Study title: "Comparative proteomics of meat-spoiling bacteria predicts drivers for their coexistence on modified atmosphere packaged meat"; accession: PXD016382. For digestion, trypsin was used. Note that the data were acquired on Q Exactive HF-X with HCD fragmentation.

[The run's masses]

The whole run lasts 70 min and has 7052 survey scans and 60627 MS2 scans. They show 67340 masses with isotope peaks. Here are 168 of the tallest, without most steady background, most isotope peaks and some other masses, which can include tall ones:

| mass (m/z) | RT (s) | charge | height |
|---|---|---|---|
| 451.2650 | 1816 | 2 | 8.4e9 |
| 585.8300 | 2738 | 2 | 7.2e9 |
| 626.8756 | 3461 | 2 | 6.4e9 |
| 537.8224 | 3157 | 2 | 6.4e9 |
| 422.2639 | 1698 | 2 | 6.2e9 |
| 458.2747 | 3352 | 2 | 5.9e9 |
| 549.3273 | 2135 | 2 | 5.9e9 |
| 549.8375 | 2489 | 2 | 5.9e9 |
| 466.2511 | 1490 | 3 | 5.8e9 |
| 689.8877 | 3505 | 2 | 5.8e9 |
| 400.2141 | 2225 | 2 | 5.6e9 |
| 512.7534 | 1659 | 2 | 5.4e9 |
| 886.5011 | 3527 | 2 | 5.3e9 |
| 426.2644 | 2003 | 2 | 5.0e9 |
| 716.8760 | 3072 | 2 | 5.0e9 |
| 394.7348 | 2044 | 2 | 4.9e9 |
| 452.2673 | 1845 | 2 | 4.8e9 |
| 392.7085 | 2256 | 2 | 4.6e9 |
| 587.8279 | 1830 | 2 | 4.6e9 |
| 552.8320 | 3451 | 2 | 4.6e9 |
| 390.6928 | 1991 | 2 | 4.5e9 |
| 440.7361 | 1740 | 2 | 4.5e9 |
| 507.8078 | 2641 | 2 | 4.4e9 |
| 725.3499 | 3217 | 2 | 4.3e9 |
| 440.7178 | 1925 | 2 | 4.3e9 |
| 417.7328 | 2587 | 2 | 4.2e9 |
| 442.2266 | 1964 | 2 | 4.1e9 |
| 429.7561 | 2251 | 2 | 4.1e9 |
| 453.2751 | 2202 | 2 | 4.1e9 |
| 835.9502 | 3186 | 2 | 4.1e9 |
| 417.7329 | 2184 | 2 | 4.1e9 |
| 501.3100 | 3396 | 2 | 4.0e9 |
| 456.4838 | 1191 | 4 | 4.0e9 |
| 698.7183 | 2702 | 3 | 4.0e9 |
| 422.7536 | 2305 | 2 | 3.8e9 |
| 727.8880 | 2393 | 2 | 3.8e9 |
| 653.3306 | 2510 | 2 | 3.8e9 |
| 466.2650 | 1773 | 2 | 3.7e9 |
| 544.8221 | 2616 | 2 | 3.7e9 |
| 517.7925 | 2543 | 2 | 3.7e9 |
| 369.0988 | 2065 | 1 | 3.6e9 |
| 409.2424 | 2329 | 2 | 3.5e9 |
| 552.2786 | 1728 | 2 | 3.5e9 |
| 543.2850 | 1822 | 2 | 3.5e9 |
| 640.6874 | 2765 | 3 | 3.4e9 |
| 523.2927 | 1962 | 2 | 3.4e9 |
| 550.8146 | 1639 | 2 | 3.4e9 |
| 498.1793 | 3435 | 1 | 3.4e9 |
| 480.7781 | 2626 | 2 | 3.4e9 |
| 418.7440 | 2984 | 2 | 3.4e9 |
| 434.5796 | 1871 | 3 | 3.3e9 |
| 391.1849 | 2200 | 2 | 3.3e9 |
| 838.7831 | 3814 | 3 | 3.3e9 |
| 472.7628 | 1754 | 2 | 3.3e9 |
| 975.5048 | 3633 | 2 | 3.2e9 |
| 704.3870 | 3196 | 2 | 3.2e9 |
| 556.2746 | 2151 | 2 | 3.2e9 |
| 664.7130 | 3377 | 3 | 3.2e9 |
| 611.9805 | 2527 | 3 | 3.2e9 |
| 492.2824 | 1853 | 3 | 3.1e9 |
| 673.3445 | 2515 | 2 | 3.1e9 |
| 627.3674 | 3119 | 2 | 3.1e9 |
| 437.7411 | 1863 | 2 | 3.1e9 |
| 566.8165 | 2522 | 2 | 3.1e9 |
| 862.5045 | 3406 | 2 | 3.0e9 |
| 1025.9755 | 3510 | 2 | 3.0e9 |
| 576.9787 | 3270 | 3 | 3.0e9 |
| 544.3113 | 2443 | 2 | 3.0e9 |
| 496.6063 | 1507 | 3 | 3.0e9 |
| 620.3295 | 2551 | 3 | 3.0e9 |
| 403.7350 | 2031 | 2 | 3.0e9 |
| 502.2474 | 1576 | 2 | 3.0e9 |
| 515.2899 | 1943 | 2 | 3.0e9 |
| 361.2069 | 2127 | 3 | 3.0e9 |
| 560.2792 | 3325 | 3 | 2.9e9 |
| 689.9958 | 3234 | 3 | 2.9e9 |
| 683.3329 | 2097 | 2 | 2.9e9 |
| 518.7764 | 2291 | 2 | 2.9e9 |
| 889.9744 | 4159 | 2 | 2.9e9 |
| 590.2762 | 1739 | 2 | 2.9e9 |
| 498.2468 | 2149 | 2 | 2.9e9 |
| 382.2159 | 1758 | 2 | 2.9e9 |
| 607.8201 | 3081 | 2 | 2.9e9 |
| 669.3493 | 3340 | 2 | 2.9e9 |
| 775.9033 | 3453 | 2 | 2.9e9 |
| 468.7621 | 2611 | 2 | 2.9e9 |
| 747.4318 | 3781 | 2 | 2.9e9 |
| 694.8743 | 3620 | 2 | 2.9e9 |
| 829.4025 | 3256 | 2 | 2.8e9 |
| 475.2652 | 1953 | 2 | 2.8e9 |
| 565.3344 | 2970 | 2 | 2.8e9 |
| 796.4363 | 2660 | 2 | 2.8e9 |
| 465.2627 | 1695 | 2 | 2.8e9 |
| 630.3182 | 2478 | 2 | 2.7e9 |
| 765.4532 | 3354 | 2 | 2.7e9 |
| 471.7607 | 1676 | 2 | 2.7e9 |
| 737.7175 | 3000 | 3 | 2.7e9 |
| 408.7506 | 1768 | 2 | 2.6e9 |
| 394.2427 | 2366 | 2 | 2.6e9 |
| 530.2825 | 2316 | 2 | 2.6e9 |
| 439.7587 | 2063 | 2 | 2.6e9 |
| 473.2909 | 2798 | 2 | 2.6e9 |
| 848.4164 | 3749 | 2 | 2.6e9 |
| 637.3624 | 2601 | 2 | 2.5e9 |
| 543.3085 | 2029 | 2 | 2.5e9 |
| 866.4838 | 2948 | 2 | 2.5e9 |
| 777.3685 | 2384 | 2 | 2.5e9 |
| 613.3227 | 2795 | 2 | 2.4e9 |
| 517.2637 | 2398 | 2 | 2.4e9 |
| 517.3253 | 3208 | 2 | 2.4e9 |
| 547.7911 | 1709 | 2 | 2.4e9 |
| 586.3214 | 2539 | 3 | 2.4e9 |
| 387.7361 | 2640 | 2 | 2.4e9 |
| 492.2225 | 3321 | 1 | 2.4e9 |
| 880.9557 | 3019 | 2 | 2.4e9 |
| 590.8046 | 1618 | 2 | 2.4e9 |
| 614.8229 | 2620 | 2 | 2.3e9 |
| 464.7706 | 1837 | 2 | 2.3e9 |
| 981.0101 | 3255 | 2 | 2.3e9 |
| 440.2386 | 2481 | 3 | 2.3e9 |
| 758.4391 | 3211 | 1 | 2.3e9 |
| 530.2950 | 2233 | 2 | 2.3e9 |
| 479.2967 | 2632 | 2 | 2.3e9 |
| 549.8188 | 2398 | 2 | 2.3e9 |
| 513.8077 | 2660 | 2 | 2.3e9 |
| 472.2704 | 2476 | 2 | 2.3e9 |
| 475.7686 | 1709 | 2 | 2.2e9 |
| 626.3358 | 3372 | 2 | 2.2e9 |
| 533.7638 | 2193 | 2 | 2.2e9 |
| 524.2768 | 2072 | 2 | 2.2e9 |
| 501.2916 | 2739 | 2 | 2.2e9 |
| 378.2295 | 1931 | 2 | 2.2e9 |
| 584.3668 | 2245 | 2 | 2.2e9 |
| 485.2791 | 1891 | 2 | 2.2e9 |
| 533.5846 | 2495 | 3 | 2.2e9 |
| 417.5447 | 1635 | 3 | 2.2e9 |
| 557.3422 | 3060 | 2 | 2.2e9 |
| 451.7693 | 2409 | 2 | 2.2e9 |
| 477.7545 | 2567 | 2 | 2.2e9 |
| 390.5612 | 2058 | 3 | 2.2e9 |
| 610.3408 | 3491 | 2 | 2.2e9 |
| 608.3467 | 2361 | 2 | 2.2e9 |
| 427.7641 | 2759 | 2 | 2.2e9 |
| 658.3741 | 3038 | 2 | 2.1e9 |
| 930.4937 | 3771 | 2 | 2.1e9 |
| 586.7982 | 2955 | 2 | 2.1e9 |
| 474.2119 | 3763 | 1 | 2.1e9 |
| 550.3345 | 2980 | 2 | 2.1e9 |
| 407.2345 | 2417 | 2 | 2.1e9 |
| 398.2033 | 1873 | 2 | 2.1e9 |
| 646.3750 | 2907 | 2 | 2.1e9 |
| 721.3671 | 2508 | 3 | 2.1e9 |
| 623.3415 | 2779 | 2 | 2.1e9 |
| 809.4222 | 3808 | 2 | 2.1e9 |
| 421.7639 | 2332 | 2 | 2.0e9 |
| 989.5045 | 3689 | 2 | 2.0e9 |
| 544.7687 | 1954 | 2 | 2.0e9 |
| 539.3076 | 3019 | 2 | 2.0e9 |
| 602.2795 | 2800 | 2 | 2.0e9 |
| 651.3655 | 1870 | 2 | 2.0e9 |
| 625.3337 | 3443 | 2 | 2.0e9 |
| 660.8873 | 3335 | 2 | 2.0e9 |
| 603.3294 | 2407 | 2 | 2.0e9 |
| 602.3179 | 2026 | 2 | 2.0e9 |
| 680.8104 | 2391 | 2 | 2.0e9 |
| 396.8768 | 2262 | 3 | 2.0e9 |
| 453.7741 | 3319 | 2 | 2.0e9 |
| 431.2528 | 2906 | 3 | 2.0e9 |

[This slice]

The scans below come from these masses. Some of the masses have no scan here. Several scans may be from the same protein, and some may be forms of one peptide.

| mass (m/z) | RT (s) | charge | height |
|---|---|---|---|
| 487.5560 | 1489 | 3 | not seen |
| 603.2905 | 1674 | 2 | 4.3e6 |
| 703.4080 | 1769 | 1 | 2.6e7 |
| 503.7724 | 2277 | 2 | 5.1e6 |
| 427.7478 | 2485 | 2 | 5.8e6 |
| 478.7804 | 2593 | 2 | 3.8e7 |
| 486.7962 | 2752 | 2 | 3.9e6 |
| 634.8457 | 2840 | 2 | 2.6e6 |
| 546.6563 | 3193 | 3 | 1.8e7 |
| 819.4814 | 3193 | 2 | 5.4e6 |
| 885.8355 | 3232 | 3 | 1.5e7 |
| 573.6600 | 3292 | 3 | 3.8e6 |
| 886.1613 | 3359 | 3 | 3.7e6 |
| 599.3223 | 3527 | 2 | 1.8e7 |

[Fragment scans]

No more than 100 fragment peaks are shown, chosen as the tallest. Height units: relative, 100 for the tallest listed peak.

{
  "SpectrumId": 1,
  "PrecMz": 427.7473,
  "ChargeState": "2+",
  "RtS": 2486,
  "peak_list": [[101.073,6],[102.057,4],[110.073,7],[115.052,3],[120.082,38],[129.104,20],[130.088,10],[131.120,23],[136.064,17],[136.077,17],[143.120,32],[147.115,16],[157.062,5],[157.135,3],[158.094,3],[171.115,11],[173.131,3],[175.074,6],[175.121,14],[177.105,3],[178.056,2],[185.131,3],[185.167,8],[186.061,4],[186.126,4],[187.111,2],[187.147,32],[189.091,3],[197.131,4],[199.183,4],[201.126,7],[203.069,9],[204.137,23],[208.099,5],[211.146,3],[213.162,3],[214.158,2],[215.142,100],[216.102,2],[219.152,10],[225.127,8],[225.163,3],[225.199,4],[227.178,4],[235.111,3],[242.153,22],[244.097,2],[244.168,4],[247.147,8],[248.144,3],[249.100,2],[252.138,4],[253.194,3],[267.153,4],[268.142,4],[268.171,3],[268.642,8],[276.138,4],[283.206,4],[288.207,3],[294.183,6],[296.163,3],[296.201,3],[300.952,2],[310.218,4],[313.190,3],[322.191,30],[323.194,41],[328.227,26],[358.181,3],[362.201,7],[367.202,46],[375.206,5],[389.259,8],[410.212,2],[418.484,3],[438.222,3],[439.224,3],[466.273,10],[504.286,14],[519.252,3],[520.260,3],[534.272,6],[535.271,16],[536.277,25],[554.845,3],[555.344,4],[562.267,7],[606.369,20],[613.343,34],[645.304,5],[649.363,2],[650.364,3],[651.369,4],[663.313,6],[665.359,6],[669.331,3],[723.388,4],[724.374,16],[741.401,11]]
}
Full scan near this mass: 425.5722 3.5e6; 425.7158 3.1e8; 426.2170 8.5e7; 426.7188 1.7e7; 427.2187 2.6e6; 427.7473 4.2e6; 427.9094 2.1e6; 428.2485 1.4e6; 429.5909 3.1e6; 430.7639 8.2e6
Proposed sequence: IQFVYGK
Confidence: confident, 99%
From: tRNA1(Val) (Adenine(37)-N6)-methyltransferase (KIJ07_06540, A0ABS7V4Q4)
Ion assignments: 147.12 [y1], 204.14 [y2], 367.20 [y3], 466.27 [y4], 613.34 [y5], 741.40 [y6], 242.15 [b2], 129.10 [y1-H2O], 130.09 [y1-NH3], 186.13 [y2-H2O], 187.11 [y2-NH3], 724.37 [y6-NH3], 225.13 [b2-NH3], 214.16 [a2], 375.21 [int(QFV)], 410.21 [int(FVY)], 101.07 [imm. Q], 120.08 [imm. F], 136.08 [imm. Y]

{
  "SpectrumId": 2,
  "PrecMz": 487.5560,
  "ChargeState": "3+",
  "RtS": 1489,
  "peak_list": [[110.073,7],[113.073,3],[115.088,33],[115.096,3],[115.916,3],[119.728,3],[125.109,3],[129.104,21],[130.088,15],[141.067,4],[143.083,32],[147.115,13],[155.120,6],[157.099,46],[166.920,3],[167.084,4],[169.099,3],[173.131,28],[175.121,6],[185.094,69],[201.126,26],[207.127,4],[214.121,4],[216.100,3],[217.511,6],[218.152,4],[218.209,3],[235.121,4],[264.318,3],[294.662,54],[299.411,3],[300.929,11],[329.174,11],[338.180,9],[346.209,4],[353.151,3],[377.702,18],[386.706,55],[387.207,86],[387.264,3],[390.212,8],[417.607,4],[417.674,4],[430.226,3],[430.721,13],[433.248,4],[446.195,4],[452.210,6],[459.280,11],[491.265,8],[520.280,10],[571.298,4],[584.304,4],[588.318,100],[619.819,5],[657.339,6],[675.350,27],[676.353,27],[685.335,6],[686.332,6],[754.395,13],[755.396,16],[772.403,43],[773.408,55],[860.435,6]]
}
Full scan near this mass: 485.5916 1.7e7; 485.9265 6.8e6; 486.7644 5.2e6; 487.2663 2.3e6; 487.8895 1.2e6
Proposed sequence: unknown

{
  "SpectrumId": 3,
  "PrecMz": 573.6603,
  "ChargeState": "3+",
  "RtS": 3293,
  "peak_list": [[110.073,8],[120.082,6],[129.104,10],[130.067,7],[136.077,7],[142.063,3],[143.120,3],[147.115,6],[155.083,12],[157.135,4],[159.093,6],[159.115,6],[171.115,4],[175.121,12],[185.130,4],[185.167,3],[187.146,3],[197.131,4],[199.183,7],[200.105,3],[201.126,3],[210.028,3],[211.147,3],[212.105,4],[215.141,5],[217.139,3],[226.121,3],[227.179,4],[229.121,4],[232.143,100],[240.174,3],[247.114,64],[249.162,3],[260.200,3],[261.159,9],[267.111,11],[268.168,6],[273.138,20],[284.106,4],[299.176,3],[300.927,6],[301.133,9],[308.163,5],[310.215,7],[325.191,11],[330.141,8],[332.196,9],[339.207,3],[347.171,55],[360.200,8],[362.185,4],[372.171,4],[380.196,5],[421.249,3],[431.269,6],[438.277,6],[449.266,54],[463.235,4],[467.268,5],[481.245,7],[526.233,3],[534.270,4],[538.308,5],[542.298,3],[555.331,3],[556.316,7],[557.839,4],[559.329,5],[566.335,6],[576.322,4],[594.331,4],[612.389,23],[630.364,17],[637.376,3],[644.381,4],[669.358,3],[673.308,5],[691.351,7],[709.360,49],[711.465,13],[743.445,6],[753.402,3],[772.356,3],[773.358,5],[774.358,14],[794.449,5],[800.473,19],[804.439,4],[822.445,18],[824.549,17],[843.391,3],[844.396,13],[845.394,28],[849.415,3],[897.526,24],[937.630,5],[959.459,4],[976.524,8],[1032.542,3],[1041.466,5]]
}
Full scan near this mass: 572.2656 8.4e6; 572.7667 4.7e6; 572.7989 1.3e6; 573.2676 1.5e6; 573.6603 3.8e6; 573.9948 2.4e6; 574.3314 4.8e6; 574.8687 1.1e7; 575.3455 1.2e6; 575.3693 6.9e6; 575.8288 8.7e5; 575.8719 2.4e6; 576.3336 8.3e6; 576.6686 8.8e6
Proposed sequence: HELTIDLPGLAQVANK
Confidence: confident, 99%
From: tRNA1(Val) (Adenine(37)-N6)-methyltransferase (KIJ07_06540, A0ABS7V4Q4)
Ion assignments: 147.12 [y1], 261.16 [y2], 332.20 [y3], 431.27 [y4], 559.33 [y5], 630.36 [y6], 743.45 [y7], 800.47 [y8], 897.53 [y9], 449.27 [y9++], 267.11 [b2], 380.20 [b3], 481.25 [b4], 594.33 [b5], 709.36 [b6], 822.45 [b7], 976.52 [b9], 129.10 [y1-H2O], 542.30 [y5-NH3], 362.19 [b3-H2O], 463.24 [b4-H2O], 576.32 [b5-H2O], 691.35 [b6-H2O], 804.44 [b7-H2O], 566.34 [a5], 794.45 [a7], 268.17 [int(LPG)], 299.18 [int(AQV)], 339.21 [int(PGLA)], 467.27 [int(PGLAQ)], 110.07 [imm. H]

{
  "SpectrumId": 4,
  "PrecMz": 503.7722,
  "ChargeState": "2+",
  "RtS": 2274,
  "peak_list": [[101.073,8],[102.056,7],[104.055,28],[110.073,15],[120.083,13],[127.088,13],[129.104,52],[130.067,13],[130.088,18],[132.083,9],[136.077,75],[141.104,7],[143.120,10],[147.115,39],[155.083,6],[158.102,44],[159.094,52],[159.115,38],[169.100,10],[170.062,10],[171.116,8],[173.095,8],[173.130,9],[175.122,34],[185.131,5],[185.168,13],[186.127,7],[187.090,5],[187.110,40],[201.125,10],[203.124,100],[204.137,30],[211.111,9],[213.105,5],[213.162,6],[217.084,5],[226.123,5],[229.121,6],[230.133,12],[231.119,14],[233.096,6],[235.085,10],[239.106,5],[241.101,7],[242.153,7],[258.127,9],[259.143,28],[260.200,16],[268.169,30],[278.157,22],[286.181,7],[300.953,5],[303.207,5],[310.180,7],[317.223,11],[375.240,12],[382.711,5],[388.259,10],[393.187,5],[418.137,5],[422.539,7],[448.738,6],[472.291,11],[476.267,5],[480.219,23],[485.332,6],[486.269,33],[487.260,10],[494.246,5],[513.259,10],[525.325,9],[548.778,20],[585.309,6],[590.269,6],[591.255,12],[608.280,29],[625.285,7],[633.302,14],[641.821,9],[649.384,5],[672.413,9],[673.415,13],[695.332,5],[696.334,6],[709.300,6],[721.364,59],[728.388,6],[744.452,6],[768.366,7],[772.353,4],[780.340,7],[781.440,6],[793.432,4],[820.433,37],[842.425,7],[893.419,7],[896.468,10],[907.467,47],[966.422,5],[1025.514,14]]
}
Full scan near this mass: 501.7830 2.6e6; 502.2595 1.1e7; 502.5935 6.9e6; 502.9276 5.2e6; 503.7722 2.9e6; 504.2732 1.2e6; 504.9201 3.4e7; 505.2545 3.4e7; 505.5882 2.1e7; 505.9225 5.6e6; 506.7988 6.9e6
Proposed sequence: VSVLQSDMK
Confidence: confident, 99%
From: tRNA1(Val) (Adenine(37)-N6)-methyltransferase (KIJ07_06540, A0ABS7V4Q4)
Ion assignments: 147.12 [y1], 278.16 [y2], 393.19 [y3], 480.22 [y4], 608.28 [y5], 721.36 [y6], 820.43 [y7], 907.47 [y8], 187.11 [b2], 286.18 [b3], 129.10 [y1-H2O], 130.09 [y1-NH3], 590.27 [y5-H2O], 591.26 [y5-NH3], 169.10 [b2-H2O], 268.17 [b3-H2O], 842.43 [b8-H2O], 159.12 [a2], 101.07 [imm. Q], 104.06 [imm. M]

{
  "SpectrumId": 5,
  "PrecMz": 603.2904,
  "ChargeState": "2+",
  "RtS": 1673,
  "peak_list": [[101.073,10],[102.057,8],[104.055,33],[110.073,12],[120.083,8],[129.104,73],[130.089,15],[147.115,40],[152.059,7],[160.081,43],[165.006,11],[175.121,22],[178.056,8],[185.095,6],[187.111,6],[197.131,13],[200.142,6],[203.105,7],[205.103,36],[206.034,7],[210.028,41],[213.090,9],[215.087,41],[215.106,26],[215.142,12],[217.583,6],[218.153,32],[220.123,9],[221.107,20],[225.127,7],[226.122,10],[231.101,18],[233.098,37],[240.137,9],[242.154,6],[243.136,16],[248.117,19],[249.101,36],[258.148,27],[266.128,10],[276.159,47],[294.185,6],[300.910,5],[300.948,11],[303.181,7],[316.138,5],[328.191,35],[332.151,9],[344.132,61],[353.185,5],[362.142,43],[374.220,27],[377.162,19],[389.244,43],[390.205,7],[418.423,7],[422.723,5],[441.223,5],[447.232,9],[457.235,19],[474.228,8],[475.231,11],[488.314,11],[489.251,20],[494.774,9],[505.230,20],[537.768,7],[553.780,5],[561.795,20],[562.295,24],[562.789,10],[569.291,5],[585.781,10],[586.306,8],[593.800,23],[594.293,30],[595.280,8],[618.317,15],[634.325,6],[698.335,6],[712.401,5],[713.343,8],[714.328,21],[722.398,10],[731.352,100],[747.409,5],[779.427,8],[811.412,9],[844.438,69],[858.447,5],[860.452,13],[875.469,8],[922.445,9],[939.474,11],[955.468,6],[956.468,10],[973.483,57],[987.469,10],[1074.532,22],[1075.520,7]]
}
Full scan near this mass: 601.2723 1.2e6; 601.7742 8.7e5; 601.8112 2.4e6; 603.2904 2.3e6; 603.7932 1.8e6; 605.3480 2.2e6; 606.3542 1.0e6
Proposed sequence: MTEIQNDAQR
Confidence: confident, 99%
From: 2,3,4,5-tetrahydropyridine-2,6-dicarboxylate N-acetyltransferase (dapD, A0AB35FXD1)
Ion assignments: 175.12 [y1], 303.18 [y2], 374.22 [y3], 489.25 [y4], 731.35 [y6], 844.44 [y7], 422.72 [y7++], 973.48 [y8], 1074.53 [y9], 537.77 [y9++], 233.10 [b2], 362.14 [b3], 475.23 [b4], 713.34 [y6-H2O], 714.33 [y6-NH3], 955.47 [y8-H2O], 215.09 [b2-H2O], 344.13 [b3-H2O], 205.10 [a2], 447.23 [a4], 101.07 [imm. Q], 102.06 [imm. E], 104.06 [imm. M]
Probable co-eluting peptide: TDKELIDGDAK/2 at m/z 602.82, with 147.12 [y1], 218.15 [y2], 390.21 [y4], 474.23 [b4], 505.23 [y5], 618.32 [y6], 860.45 [y8]

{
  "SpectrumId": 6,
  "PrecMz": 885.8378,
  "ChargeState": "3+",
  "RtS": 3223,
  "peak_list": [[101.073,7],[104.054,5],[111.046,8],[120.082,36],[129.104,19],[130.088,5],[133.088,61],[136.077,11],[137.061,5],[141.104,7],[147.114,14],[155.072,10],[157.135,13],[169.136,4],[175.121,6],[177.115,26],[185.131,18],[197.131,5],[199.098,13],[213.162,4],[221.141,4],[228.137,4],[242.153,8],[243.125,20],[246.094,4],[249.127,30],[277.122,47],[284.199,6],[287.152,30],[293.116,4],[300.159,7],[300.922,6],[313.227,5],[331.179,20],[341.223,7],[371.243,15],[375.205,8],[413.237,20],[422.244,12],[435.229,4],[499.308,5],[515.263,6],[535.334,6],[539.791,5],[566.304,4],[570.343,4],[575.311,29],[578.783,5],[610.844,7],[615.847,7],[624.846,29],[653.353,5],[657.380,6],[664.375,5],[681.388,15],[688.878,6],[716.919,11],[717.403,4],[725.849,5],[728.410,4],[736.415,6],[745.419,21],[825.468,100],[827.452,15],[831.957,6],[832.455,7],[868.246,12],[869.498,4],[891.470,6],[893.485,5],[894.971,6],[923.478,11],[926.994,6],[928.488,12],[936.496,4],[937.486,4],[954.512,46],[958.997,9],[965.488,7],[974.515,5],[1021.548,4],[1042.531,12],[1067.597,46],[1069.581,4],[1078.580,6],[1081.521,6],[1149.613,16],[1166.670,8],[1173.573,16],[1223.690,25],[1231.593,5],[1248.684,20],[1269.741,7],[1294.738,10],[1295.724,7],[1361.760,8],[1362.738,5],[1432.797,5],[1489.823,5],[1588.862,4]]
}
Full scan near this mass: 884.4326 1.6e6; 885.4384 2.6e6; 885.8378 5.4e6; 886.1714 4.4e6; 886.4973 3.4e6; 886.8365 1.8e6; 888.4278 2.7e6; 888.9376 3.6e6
Proposed sequence: AIVGTNSHIGAGAVLAGVIEPASAQPVR
Confidence: confident, 99%
From: 2,3,4,5-tetrahydropyridine-2,6-dicarboxylate N-acetyltransferase (dapD, A0AB35FXD1)
Ion assignments: 175.12 [y1], 371.24 [y3], 499.31 [y4], 570.34 [y5], 657.38 [y6], 728.41 [y7], 825.47 [y8], 413.24 [y8++], 954.51 [y9], 1067.60 [y10], 1166.67 [y11], 1223.69 [y12], 1294.74 [y13], 185.13 [b2], 284.20 [b3], 341.22 [b4], 893.49 [b9], 1021.55 [b11], 1078.58 [b12], 539.79 [b12++], 1149.61 [b13], 575.31 [b13++], 1248.68 [b14], 624.85 [b14++], 1361.76 [b15], 681.39 [b15++], 1432.80 [b16], 1489.82 [b17], 745.42 [b17++], 936.50 [y9-H2O], 937.49 [y9-NH3], 566.30 [b13-H2O++], 615.85 [b14-H2O++], 736.42 [b17-H2O++], 157.14 [a2], 313.23 [a4], 169.14 [int(PV-CO)], 197.13 [int(PV)], 213.16 [int(IV)], 228.14 [int(GAV)], 242.15 [int(IGA)], 101.07 [imm. Q]

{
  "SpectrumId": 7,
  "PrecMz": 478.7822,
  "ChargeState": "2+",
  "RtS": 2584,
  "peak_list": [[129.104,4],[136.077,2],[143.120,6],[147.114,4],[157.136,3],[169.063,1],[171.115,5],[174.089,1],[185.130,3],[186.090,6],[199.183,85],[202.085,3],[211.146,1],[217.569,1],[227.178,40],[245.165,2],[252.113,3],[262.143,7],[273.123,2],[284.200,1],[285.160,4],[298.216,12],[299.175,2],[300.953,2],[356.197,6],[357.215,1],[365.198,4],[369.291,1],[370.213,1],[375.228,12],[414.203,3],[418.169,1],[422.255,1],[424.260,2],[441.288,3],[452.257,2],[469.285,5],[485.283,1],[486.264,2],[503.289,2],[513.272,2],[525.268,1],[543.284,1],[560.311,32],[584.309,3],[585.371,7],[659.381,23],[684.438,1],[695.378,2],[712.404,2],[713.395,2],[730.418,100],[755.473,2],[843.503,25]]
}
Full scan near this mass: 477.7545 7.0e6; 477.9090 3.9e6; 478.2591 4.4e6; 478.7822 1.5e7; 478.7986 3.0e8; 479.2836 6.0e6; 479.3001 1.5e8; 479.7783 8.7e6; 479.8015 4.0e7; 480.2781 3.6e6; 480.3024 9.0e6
Proposed sequence: NSAVPLLDK
Confidence: fairly confident, 85%
From: 2,3,4,5-tetrahydropyridine-2,6-dicarboxylate N-acetyltransferase (dapD, A0AB35FXD1)
Ion assignments: 147.11 [y1], 262.14 [y2], 375.23 [y3], 585.37 [y5], 684.44 [y6], 755.47 [y7], 202.09 [b2], 273.12 [b3], 129.10 [y1-H2O], 357.22 [y3-H2O], 174.09 [a2]
Probable co-eluting peptide: ILAVGQLDK/2 at m/z 478.80, with 227.18 [b2], 298.22 [b3], 503.29 [y4], 560.31 [y5], 659.38 [y6], 730.42 [y7], 843.50 [y8]

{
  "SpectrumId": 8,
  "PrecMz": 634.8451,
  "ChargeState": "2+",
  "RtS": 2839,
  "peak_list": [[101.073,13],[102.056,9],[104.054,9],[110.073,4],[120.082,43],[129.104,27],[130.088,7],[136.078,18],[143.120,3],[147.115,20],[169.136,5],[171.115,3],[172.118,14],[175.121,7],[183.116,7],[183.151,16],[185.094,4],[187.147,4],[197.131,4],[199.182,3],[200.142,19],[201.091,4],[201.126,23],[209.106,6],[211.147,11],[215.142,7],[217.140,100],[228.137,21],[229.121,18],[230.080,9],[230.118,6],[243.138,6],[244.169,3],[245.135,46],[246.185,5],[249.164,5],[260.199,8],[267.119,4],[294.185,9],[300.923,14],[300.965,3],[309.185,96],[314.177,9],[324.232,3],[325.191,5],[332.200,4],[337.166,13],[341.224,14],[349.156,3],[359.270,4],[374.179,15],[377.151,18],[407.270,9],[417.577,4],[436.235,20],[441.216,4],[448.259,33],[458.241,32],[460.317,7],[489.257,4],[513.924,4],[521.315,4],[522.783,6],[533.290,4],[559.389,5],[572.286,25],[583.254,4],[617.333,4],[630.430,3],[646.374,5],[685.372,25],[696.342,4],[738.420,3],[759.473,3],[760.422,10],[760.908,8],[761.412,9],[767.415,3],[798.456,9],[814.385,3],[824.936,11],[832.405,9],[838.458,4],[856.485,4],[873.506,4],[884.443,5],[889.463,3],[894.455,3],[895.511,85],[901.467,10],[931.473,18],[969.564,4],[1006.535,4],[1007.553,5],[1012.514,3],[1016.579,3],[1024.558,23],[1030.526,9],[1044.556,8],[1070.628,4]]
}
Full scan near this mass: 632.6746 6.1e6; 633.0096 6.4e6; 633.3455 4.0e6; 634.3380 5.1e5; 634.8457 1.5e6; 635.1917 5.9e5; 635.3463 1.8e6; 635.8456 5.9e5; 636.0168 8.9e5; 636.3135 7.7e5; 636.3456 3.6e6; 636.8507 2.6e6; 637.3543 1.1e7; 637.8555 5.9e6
Proposed sequence: MIEPILNPGER
Confidence: confident, 99%
From: tRNA1(Val) (Adenine(37)-N6)-methyltransferase (KIJ07_06540, A0ABS7V4Q4)
Ion assignments: 175.12 [y1], 458.24 [y4], 572.29 [y5], 685.37 [y6], 798.46 [y7], 895.51 [y8], 448.26 [y8++], 1024.56 [y9], 245.14 [b2], 374.18 [b3], 441.22 [y4-NH3], 1006.54 [y9-H2O], 217.14 [a2], 324.23 [int(PIL)], 325.19 [int(LNP)], 341.22 [int(ILN)], 102.06 [imm. E], 104.05 [imm. M]

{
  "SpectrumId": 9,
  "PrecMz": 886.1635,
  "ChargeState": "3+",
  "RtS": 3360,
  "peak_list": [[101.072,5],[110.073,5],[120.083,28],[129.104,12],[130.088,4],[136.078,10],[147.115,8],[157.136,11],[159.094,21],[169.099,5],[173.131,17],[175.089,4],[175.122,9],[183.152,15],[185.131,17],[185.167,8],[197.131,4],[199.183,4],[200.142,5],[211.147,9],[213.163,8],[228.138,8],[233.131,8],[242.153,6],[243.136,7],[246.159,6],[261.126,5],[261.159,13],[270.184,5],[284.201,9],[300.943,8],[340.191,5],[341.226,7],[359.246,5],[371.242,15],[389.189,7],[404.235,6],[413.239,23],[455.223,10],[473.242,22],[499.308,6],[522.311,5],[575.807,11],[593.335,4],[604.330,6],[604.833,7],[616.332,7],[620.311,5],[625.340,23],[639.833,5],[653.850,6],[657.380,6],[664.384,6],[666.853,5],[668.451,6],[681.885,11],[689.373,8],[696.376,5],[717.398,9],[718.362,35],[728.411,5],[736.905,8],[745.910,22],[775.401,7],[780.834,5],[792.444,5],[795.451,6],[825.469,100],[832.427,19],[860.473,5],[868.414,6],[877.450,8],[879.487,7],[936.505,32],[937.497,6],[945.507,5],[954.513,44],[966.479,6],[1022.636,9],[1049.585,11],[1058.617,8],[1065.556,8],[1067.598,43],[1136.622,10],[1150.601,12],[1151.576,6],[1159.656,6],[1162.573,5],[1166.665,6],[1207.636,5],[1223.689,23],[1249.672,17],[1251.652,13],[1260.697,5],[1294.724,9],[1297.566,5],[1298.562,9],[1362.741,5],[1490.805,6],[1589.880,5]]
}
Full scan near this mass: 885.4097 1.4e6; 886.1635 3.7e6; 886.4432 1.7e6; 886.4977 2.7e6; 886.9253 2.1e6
Relative to scan 6, this peptide measures about 0.98 Da heavier. The peaks in common include scan 6's y7, y8, y8++, y9, y10, y11, y12 and y13. Shifted by that mass, divided by the ion's charge: that scan's b13 to 1150.60, b13++ to 575.81, b14 to 1249.67, b14++ to 625.34, b15 to 1362.74.
Proposed sequence: AIVGTN[+0.9840]SHIGAGAVLAGVIEPASAQPVR
Confidence: fairly confident, 90%
From: 2,3,4,5-tetrahydropyridine-2,6-dicarboxylate N-acetyltransferase (dapD, A0AB35FXD1)
Ion assignments: 175.12 [y1], 371.24 [y3], 499.31 [y4], 657.38 [y6], 728.41 [y7], 825.47 [y8], 413.24 [y8++], 954.51 [y9], 1067.60 [y10], 1166.67 [y11], 1223.69 [y12], 1294.72 [y13], 185.13 [b2], 284.20 [b3], 341.23 [b4], 1150.60 [b13], 575.81 [b13++], 1249.67 [b14], 625.34 [b14++], 1362.74 [b15], 681.89 [b15++], 717.40 [b16++], 1490.81 [b17], 745.91 [b17++], 1589.88 [b18], 795.45 [b18++], 404.24 [y8-H2O++], 936.51 [y9-H2O], 937.50 [y9-NH3], 1049.59 [y10-H2O], 877.45 [b9-NH3], 616.33 [b14-H2O++], 736.91 [b17-H2O++], 157.14 [a2], 169.10 [int(PA)], 185.17 [int(IV-CO)], 197.13 [int(PV)], 213.16 [int(IV)], 228.14 [int(GAV)], 242.15 [int(IGA)], 243.14 [int(IE)], 270.18 [int(IVG)], 340.19 [int(IEP)], 101.07 [imm. Q], 110.07 [imm. H]

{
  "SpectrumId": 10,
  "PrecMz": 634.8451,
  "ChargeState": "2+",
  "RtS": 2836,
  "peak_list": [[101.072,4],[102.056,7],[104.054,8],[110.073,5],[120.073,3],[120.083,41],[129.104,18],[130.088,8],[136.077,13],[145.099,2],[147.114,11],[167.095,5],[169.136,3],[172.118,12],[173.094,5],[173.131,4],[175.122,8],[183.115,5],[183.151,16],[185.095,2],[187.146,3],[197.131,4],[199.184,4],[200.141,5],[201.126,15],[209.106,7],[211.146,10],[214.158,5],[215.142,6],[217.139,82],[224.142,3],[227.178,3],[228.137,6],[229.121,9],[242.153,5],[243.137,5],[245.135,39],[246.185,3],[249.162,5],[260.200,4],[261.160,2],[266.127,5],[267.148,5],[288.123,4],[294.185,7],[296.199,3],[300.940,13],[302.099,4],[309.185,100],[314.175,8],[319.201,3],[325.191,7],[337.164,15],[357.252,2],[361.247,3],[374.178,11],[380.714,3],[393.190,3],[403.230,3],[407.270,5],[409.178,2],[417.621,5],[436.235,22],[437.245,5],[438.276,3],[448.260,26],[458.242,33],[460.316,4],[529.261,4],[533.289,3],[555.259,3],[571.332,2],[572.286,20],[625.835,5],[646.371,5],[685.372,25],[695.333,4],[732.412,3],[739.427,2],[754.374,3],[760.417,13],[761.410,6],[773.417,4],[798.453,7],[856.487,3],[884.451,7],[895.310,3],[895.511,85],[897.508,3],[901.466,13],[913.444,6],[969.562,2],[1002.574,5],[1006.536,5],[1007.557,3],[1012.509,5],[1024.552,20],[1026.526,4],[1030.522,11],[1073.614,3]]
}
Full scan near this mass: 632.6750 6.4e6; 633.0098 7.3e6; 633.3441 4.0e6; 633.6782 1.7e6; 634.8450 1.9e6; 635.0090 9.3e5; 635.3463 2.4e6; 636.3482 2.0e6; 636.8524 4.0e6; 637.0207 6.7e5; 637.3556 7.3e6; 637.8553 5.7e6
The same precursor as scan 8 and at about the same time. Shared peaks include scan 8's y1, y4, y5, y6, y7, y8, y8++ and y9.
Proposed sequence: MIEPILNPGER
Confidence: confident, 99%
From: tRNA1(Val) (Adenine(37)-N6)-methyltransferase (KIJ07_06540, A0ABS7V4Q4)
Ion assignments: 175.12 [y1], 458.24 [y4], 572.29 [y5], 685.37 [y6], 798.45 [y7], 895.51 [y8], 448.26 [y8++], 1024.55 [y9], 245.14 [b2], 374.18 [b3], 555.26 [y5-NH3], 1006.54 [y9-H2O], 217.14 [a2], 625.84 [prec-H2O++], 325.19 [int(LNP)], 438.28 [int(PILN)], 102.06 [imm. E], 104.05 [imm. M]

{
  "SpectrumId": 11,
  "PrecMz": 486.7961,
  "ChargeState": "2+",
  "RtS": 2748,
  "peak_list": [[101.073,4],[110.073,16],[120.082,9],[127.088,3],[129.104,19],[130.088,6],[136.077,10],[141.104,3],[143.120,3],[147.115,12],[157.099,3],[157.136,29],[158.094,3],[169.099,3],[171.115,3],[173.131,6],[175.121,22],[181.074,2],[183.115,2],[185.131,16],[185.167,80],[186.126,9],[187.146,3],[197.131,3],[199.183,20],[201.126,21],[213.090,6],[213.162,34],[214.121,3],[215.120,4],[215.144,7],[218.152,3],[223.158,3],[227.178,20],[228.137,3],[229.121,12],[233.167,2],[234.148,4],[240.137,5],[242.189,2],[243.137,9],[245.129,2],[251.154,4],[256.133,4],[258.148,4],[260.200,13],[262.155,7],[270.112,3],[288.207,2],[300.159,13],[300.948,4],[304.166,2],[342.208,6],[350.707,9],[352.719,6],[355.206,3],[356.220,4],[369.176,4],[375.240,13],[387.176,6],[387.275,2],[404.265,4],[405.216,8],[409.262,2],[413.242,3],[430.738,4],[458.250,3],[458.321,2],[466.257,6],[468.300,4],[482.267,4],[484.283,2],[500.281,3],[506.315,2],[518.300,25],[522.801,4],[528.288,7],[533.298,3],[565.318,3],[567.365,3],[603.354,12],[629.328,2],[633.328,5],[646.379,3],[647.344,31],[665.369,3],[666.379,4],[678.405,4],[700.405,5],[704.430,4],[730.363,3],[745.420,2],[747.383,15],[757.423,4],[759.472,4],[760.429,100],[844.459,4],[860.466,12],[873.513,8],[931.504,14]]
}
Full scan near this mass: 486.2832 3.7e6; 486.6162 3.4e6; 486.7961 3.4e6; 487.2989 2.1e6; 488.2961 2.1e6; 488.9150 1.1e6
Proposed sequence: VILEITER
Confidence: confident, 99%
From: EAL domain-containing protein (C122C_1658, A0A9Q3XT00)
Ion assignments: 175.12 [y1], 304.17 [y2], 405.22 [y3], 518.30 [y4], 647.34 [y5], 760.43 [y6], 873.51 [y7], 213.16 [b2], 158.09 [y1-NH3], 629.33 [y5-H2O], 185.17 [a2], 356.22 [int(ILE)]
Probable co-eluting peptide: EKEILSGPDILSR/3 at m/z 486.28, with 258.15 [b2], 262.16 [y2], 375.24 [y3], 500.28 [b4], 603.35 [y5], 700.41 [y6], 757.42 [b7], 844.46 [y8]

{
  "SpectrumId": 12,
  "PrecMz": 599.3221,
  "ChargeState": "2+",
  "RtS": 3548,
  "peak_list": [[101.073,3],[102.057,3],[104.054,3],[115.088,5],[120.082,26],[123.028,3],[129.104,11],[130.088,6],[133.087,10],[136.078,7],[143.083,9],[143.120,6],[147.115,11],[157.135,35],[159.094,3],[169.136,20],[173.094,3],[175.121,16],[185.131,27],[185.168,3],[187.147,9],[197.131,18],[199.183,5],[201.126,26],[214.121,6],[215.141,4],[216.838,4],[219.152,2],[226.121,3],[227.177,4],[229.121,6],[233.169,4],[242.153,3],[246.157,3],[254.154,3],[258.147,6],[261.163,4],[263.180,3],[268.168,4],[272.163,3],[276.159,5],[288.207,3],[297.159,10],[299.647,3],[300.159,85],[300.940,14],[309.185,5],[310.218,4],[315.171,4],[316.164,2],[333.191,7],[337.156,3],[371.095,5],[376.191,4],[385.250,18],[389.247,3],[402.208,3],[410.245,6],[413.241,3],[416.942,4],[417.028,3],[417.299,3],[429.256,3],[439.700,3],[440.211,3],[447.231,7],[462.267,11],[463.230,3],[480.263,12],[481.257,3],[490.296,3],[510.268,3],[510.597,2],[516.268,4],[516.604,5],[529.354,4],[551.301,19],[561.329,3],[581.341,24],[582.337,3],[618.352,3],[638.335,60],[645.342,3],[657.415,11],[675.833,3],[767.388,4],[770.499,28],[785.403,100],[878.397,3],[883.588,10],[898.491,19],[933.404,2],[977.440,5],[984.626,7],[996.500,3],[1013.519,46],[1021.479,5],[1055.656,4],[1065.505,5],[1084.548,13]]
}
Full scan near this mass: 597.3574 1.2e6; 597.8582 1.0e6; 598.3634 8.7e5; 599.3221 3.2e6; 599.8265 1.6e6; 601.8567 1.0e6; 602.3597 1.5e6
Proposed sequence: LADIFSAFSAR
Confidence: confident, 99%
From: tRNA1(Val) (Adenine(37)-N6)-methyltransferase (KIJ07_06540, A0ABS7V4Q4)
Ion assignments: 175.12 [y1], 246.16 [y2], 333.19 [y3], 480.26 [y4], 551.30 [y5], 638.34 [y6], 785.40 [y7], 898.49 [y8], 1013.52 [y9], 1084.55 [y10], 185.13 [b2], 300.16 [b3], 413.24 [b4], 316.16 [y3-NH3], 767.39 [y7-H2O], 996.50 [y9-NH3], 157.14 [a2], 272.16 [a3], 385.25 [a4], 201.13 [int(DI-CO)], 229.12 [int(DI)], 233.17 [int(IF-CO)], 261.16 [int(IF)], 376.19 [int(DIF)], 447.23 [int(ADIF)], 120.08 [imm. F]
Probable co-eluting peptide: AAATIIQQILR/2 at m/z 599.38, with 143.08 [b2], 214.12 [b3], 288.21 [y2], 315.17 [b4], 529.35 [y4], 657.42 [y5], 770.50 [y6], 883.59 [y7], 984.63 [y8]

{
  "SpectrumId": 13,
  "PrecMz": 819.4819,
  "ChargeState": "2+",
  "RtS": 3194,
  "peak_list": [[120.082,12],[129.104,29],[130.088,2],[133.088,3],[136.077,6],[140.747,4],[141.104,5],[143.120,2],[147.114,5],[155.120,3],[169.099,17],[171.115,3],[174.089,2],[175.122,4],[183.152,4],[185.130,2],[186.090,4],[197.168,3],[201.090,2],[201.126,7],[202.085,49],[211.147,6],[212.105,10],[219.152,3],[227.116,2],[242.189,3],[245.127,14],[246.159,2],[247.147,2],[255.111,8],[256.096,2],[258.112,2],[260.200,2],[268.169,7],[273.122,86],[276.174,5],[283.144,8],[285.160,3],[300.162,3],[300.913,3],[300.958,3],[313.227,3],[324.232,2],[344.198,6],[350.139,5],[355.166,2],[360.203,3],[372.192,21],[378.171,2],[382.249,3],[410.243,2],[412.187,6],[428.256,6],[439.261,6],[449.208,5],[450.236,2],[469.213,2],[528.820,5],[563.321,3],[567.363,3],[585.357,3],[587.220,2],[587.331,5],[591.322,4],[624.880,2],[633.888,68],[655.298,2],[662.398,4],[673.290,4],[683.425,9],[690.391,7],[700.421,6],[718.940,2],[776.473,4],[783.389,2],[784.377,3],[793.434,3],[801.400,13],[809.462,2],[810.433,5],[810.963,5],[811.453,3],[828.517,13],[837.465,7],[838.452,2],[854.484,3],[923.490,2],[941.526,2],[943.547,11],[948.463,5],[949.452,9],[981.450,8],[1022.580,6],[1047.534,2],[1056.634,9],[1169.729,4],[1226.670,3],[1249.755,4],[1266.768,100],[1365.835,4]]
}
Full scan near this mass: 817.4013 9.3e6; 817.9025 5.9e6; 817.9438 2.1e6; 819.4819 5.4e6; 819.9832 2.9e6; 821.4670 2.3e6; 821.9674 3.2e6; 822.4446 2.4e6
Against scan 7, the neutral mass is about 681.40 Da heavier. Recurring here: that scan's b2 and b3. Shifted by that mass: that scan's y1 to 828.52 (y7 here), y2 to 943.55 (y8 here), y3 to 1056.63 (y9 here), y5 to 1266.77 (y11 here), y6 to 1365.84 (y12 here).
Proposed sequence: NSAVPLLDKLNINAR
Confidence: confident, 99%
From: 2,3,4,5-tetrahydropyridine-2,6-dicarboxylate N-acetyltransferase (dapD, A0AB35FXD1)
Ion assignments: 175.12 [y1], 246.16 [y2], 360.20 [y3], 587.33 [y5], 700.42 [y6], 828.52 [y7], 943.55 [y8], 1056.63 [y9], 528.82 [y9++], 1169.73 [y10], 585.36 [y10++], 1266.77 [y11], 633.89 [y11++], 1365.84 [y12], 683.43 [y12++], 718.94 [y13++], 202.09 [b2], 273.12 [b3], 372.19 [b4], 1249.76 [y11-NH3], 624.88 [y11-H2O++], 255.11 [b3-H2O], 256.10 [b3-NH3], 355.17 [b4-NH3], 174.09 [a2], 245.13 [a3], 344.20 [a4], 810.96 [prec-NH3++], 143.12 [int(AV-CO)], 171.12 [int(AV)], 183.15 [int(PL-CO)], 186.09 [int(NA)], 211.15 [int(PL)], 242.19 [int(KL)], 268.17 [int(AVP)], 324.23 [int(PLL)], 439.26 [int(PLLD)]

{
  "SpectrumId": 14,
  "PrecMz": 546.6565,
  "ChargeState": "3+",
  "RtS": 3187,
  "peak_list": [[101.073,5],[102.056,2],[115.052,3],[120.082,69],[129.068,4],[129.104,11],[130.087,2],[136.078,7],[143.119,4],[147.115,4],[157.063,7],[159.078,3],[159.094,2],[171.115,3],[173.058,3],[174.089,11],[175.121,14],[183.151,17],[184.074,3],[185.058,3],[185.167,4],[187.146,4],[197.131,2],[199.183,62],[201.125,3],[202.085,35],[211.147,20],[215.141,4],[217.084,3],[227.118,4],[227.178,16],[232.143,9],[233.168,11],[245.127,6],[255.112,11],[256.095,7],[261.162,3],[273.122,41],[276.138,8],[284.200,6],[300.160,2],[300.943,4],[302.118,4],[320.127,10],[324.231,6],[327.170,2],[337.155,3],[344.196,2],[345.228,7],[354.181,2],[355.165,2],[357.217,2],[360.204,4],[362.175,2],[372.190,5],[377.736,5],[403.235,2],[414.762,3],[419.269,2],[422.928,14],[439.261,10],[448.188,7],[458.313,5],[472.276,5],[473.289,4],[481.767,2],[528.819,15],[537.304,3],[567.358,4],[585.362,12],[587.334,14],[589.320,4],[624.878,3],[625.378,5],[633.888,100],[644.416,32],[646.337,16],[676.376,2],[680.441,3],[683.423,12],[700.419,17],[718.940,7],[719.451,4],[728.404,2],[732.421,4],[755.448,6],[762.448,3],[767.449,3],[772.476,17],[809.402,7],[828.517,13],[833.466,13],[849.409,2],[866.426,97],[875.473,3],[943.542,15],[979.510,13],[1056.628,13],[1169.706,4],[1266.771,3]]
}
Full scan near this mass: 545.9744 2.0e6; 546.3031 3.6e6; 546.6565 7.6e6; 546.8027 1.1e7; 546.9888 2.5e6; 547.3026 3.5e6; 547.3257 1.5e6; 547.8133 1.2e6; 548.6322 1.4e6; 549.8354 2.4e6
Same neutral mass as scan 13, at another charge and at about the same time. The peaks in common include that scan's y9, y9++, y10, y10++, y11, y11++, y12++ and y13++.
Proposed sequence: NSAVPLLDKLNINAR
Confidence: confident, 99%
From: 2,3,4,5-tetrahydropyridine-2,6-dicarboxylate N-acetyltransferase (dapD, A0AB35FXD1)
Ion assignments: 175.12 [y1], 360.20 [y3], 473.29 [y4], 587.33 [y5], 700.42 [y6], 828.52 [y7], 414.76 [y7++], 943.54 [y8], 472.28 [y8++], 1056.63 [y9], 528.82 [y9++], 1169.71 [y10], 585.36 [y10++], 1266.77 [y11], 633.89 [y11++], 683.42 [y12++], 718.94 [y13++], 202.09 [b2], 273.12 [b3], 372.19 [b4], 732.42 [b14++], 624.88 [y11-H2O++], 625.38 [y11-NH3++], 184.07 [b2-H2O], 185.06 [b2-NH3], 255.11 [b3-H2O], 256.10 [b3-NH3], 354.18 [b4-H2O], 355.17 [b4-NH3], 174.09 [a2], 245.13 [a3], 344.20 [a4], 324.23 [int(PLL)], 357.22 [int(LDK)], 439.26 [int(PLLD)], 567.36 [int(PLLDK)], 680.44 [int(PLLDKL)]
Probable co-eluting peptide: DGFQVSLIGR/2 at m/z 546.30, with 173.06 [b2], 232.14 [y2], 320.13 [b3], 345.23 [y3], 448.19 [b4], 458.31 [y4], 644.42 [y6], 772.48 [y7]

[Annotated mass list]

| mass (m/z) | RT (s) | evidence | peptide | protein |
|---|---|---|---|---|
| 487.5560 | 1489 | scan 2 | unassigned | - |
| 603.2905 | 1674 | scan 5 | MTEIQNDAQR | dapD |
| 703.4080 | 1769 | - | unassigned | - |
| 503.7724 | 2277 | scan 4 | VSVLQSDMK | tRNA1(Val) (Adenine(37)-N6)-methyltransferase (A0ABS7V4Q4) |
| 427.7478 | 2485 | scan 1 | IQFVYGK | tRNA1(Val) (Adenine(37)-N6)-methyltransferase (A0ABS7V4Q4) |
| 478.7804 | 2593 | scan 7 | NSAVPLLDK | dapD |
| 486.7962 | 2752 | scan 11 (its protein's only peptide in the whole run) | VILEITER | EAL domain-containing protein (A0A9Q3XT00) (rests on one peptide) |
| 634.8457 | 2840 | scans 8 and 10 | MIEPILNPGER | tRNA1(Val) (Adenine(37)-N6)-methyltransferase (A0ABS7V4Q4) |
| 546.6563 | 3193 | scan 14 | NSAVPLLDKLNINAR | dapD |
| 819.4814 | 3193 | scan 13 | NSAVPLLDKLNINAR | dapD |
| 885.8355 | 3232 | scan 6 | AIVGTNSHIGAGAVLAGVIEPASAQPVR | dapD |
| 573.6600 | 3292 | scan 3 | HELTIDLPGLAQVANK | tRNA1(Val) (Adenine(37)-N6)-methyltransferase (A0ABS7V4Q4) |
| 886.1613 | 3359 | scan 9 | AIVGTN[+0.9840]SHIGAGAVLAGVIEPASAQPVR | dapD |
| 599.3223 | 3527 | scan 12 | LADIFSAFSAR | tRNA1(Val) (Adenine(37)-N6)-methyltransferase (A0ABS7V4Q4) |

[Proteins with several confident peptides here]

- Scans 1, 3, 4, 8, 10 and 12: 5 peptides of tRNA1(Val) (Adenine(37)-N6)-methyltransferase (KIJ07_06540, A0ABS7V4Q4). These scans cover residues 1-11, 100-108, 148-163, 180-190 and 197-203 of its 253 residues.
- Scans 5, 6, 7, 9, 13 and 14: 4 peptides of 2,3,4,5-tetrahydropyridine-2,6-dicarboxylate N-acetyltransferase (dapD, A0AB35FXD1). These scans cover residues 1-10, 78-92 and 139-166 of its 235 residues.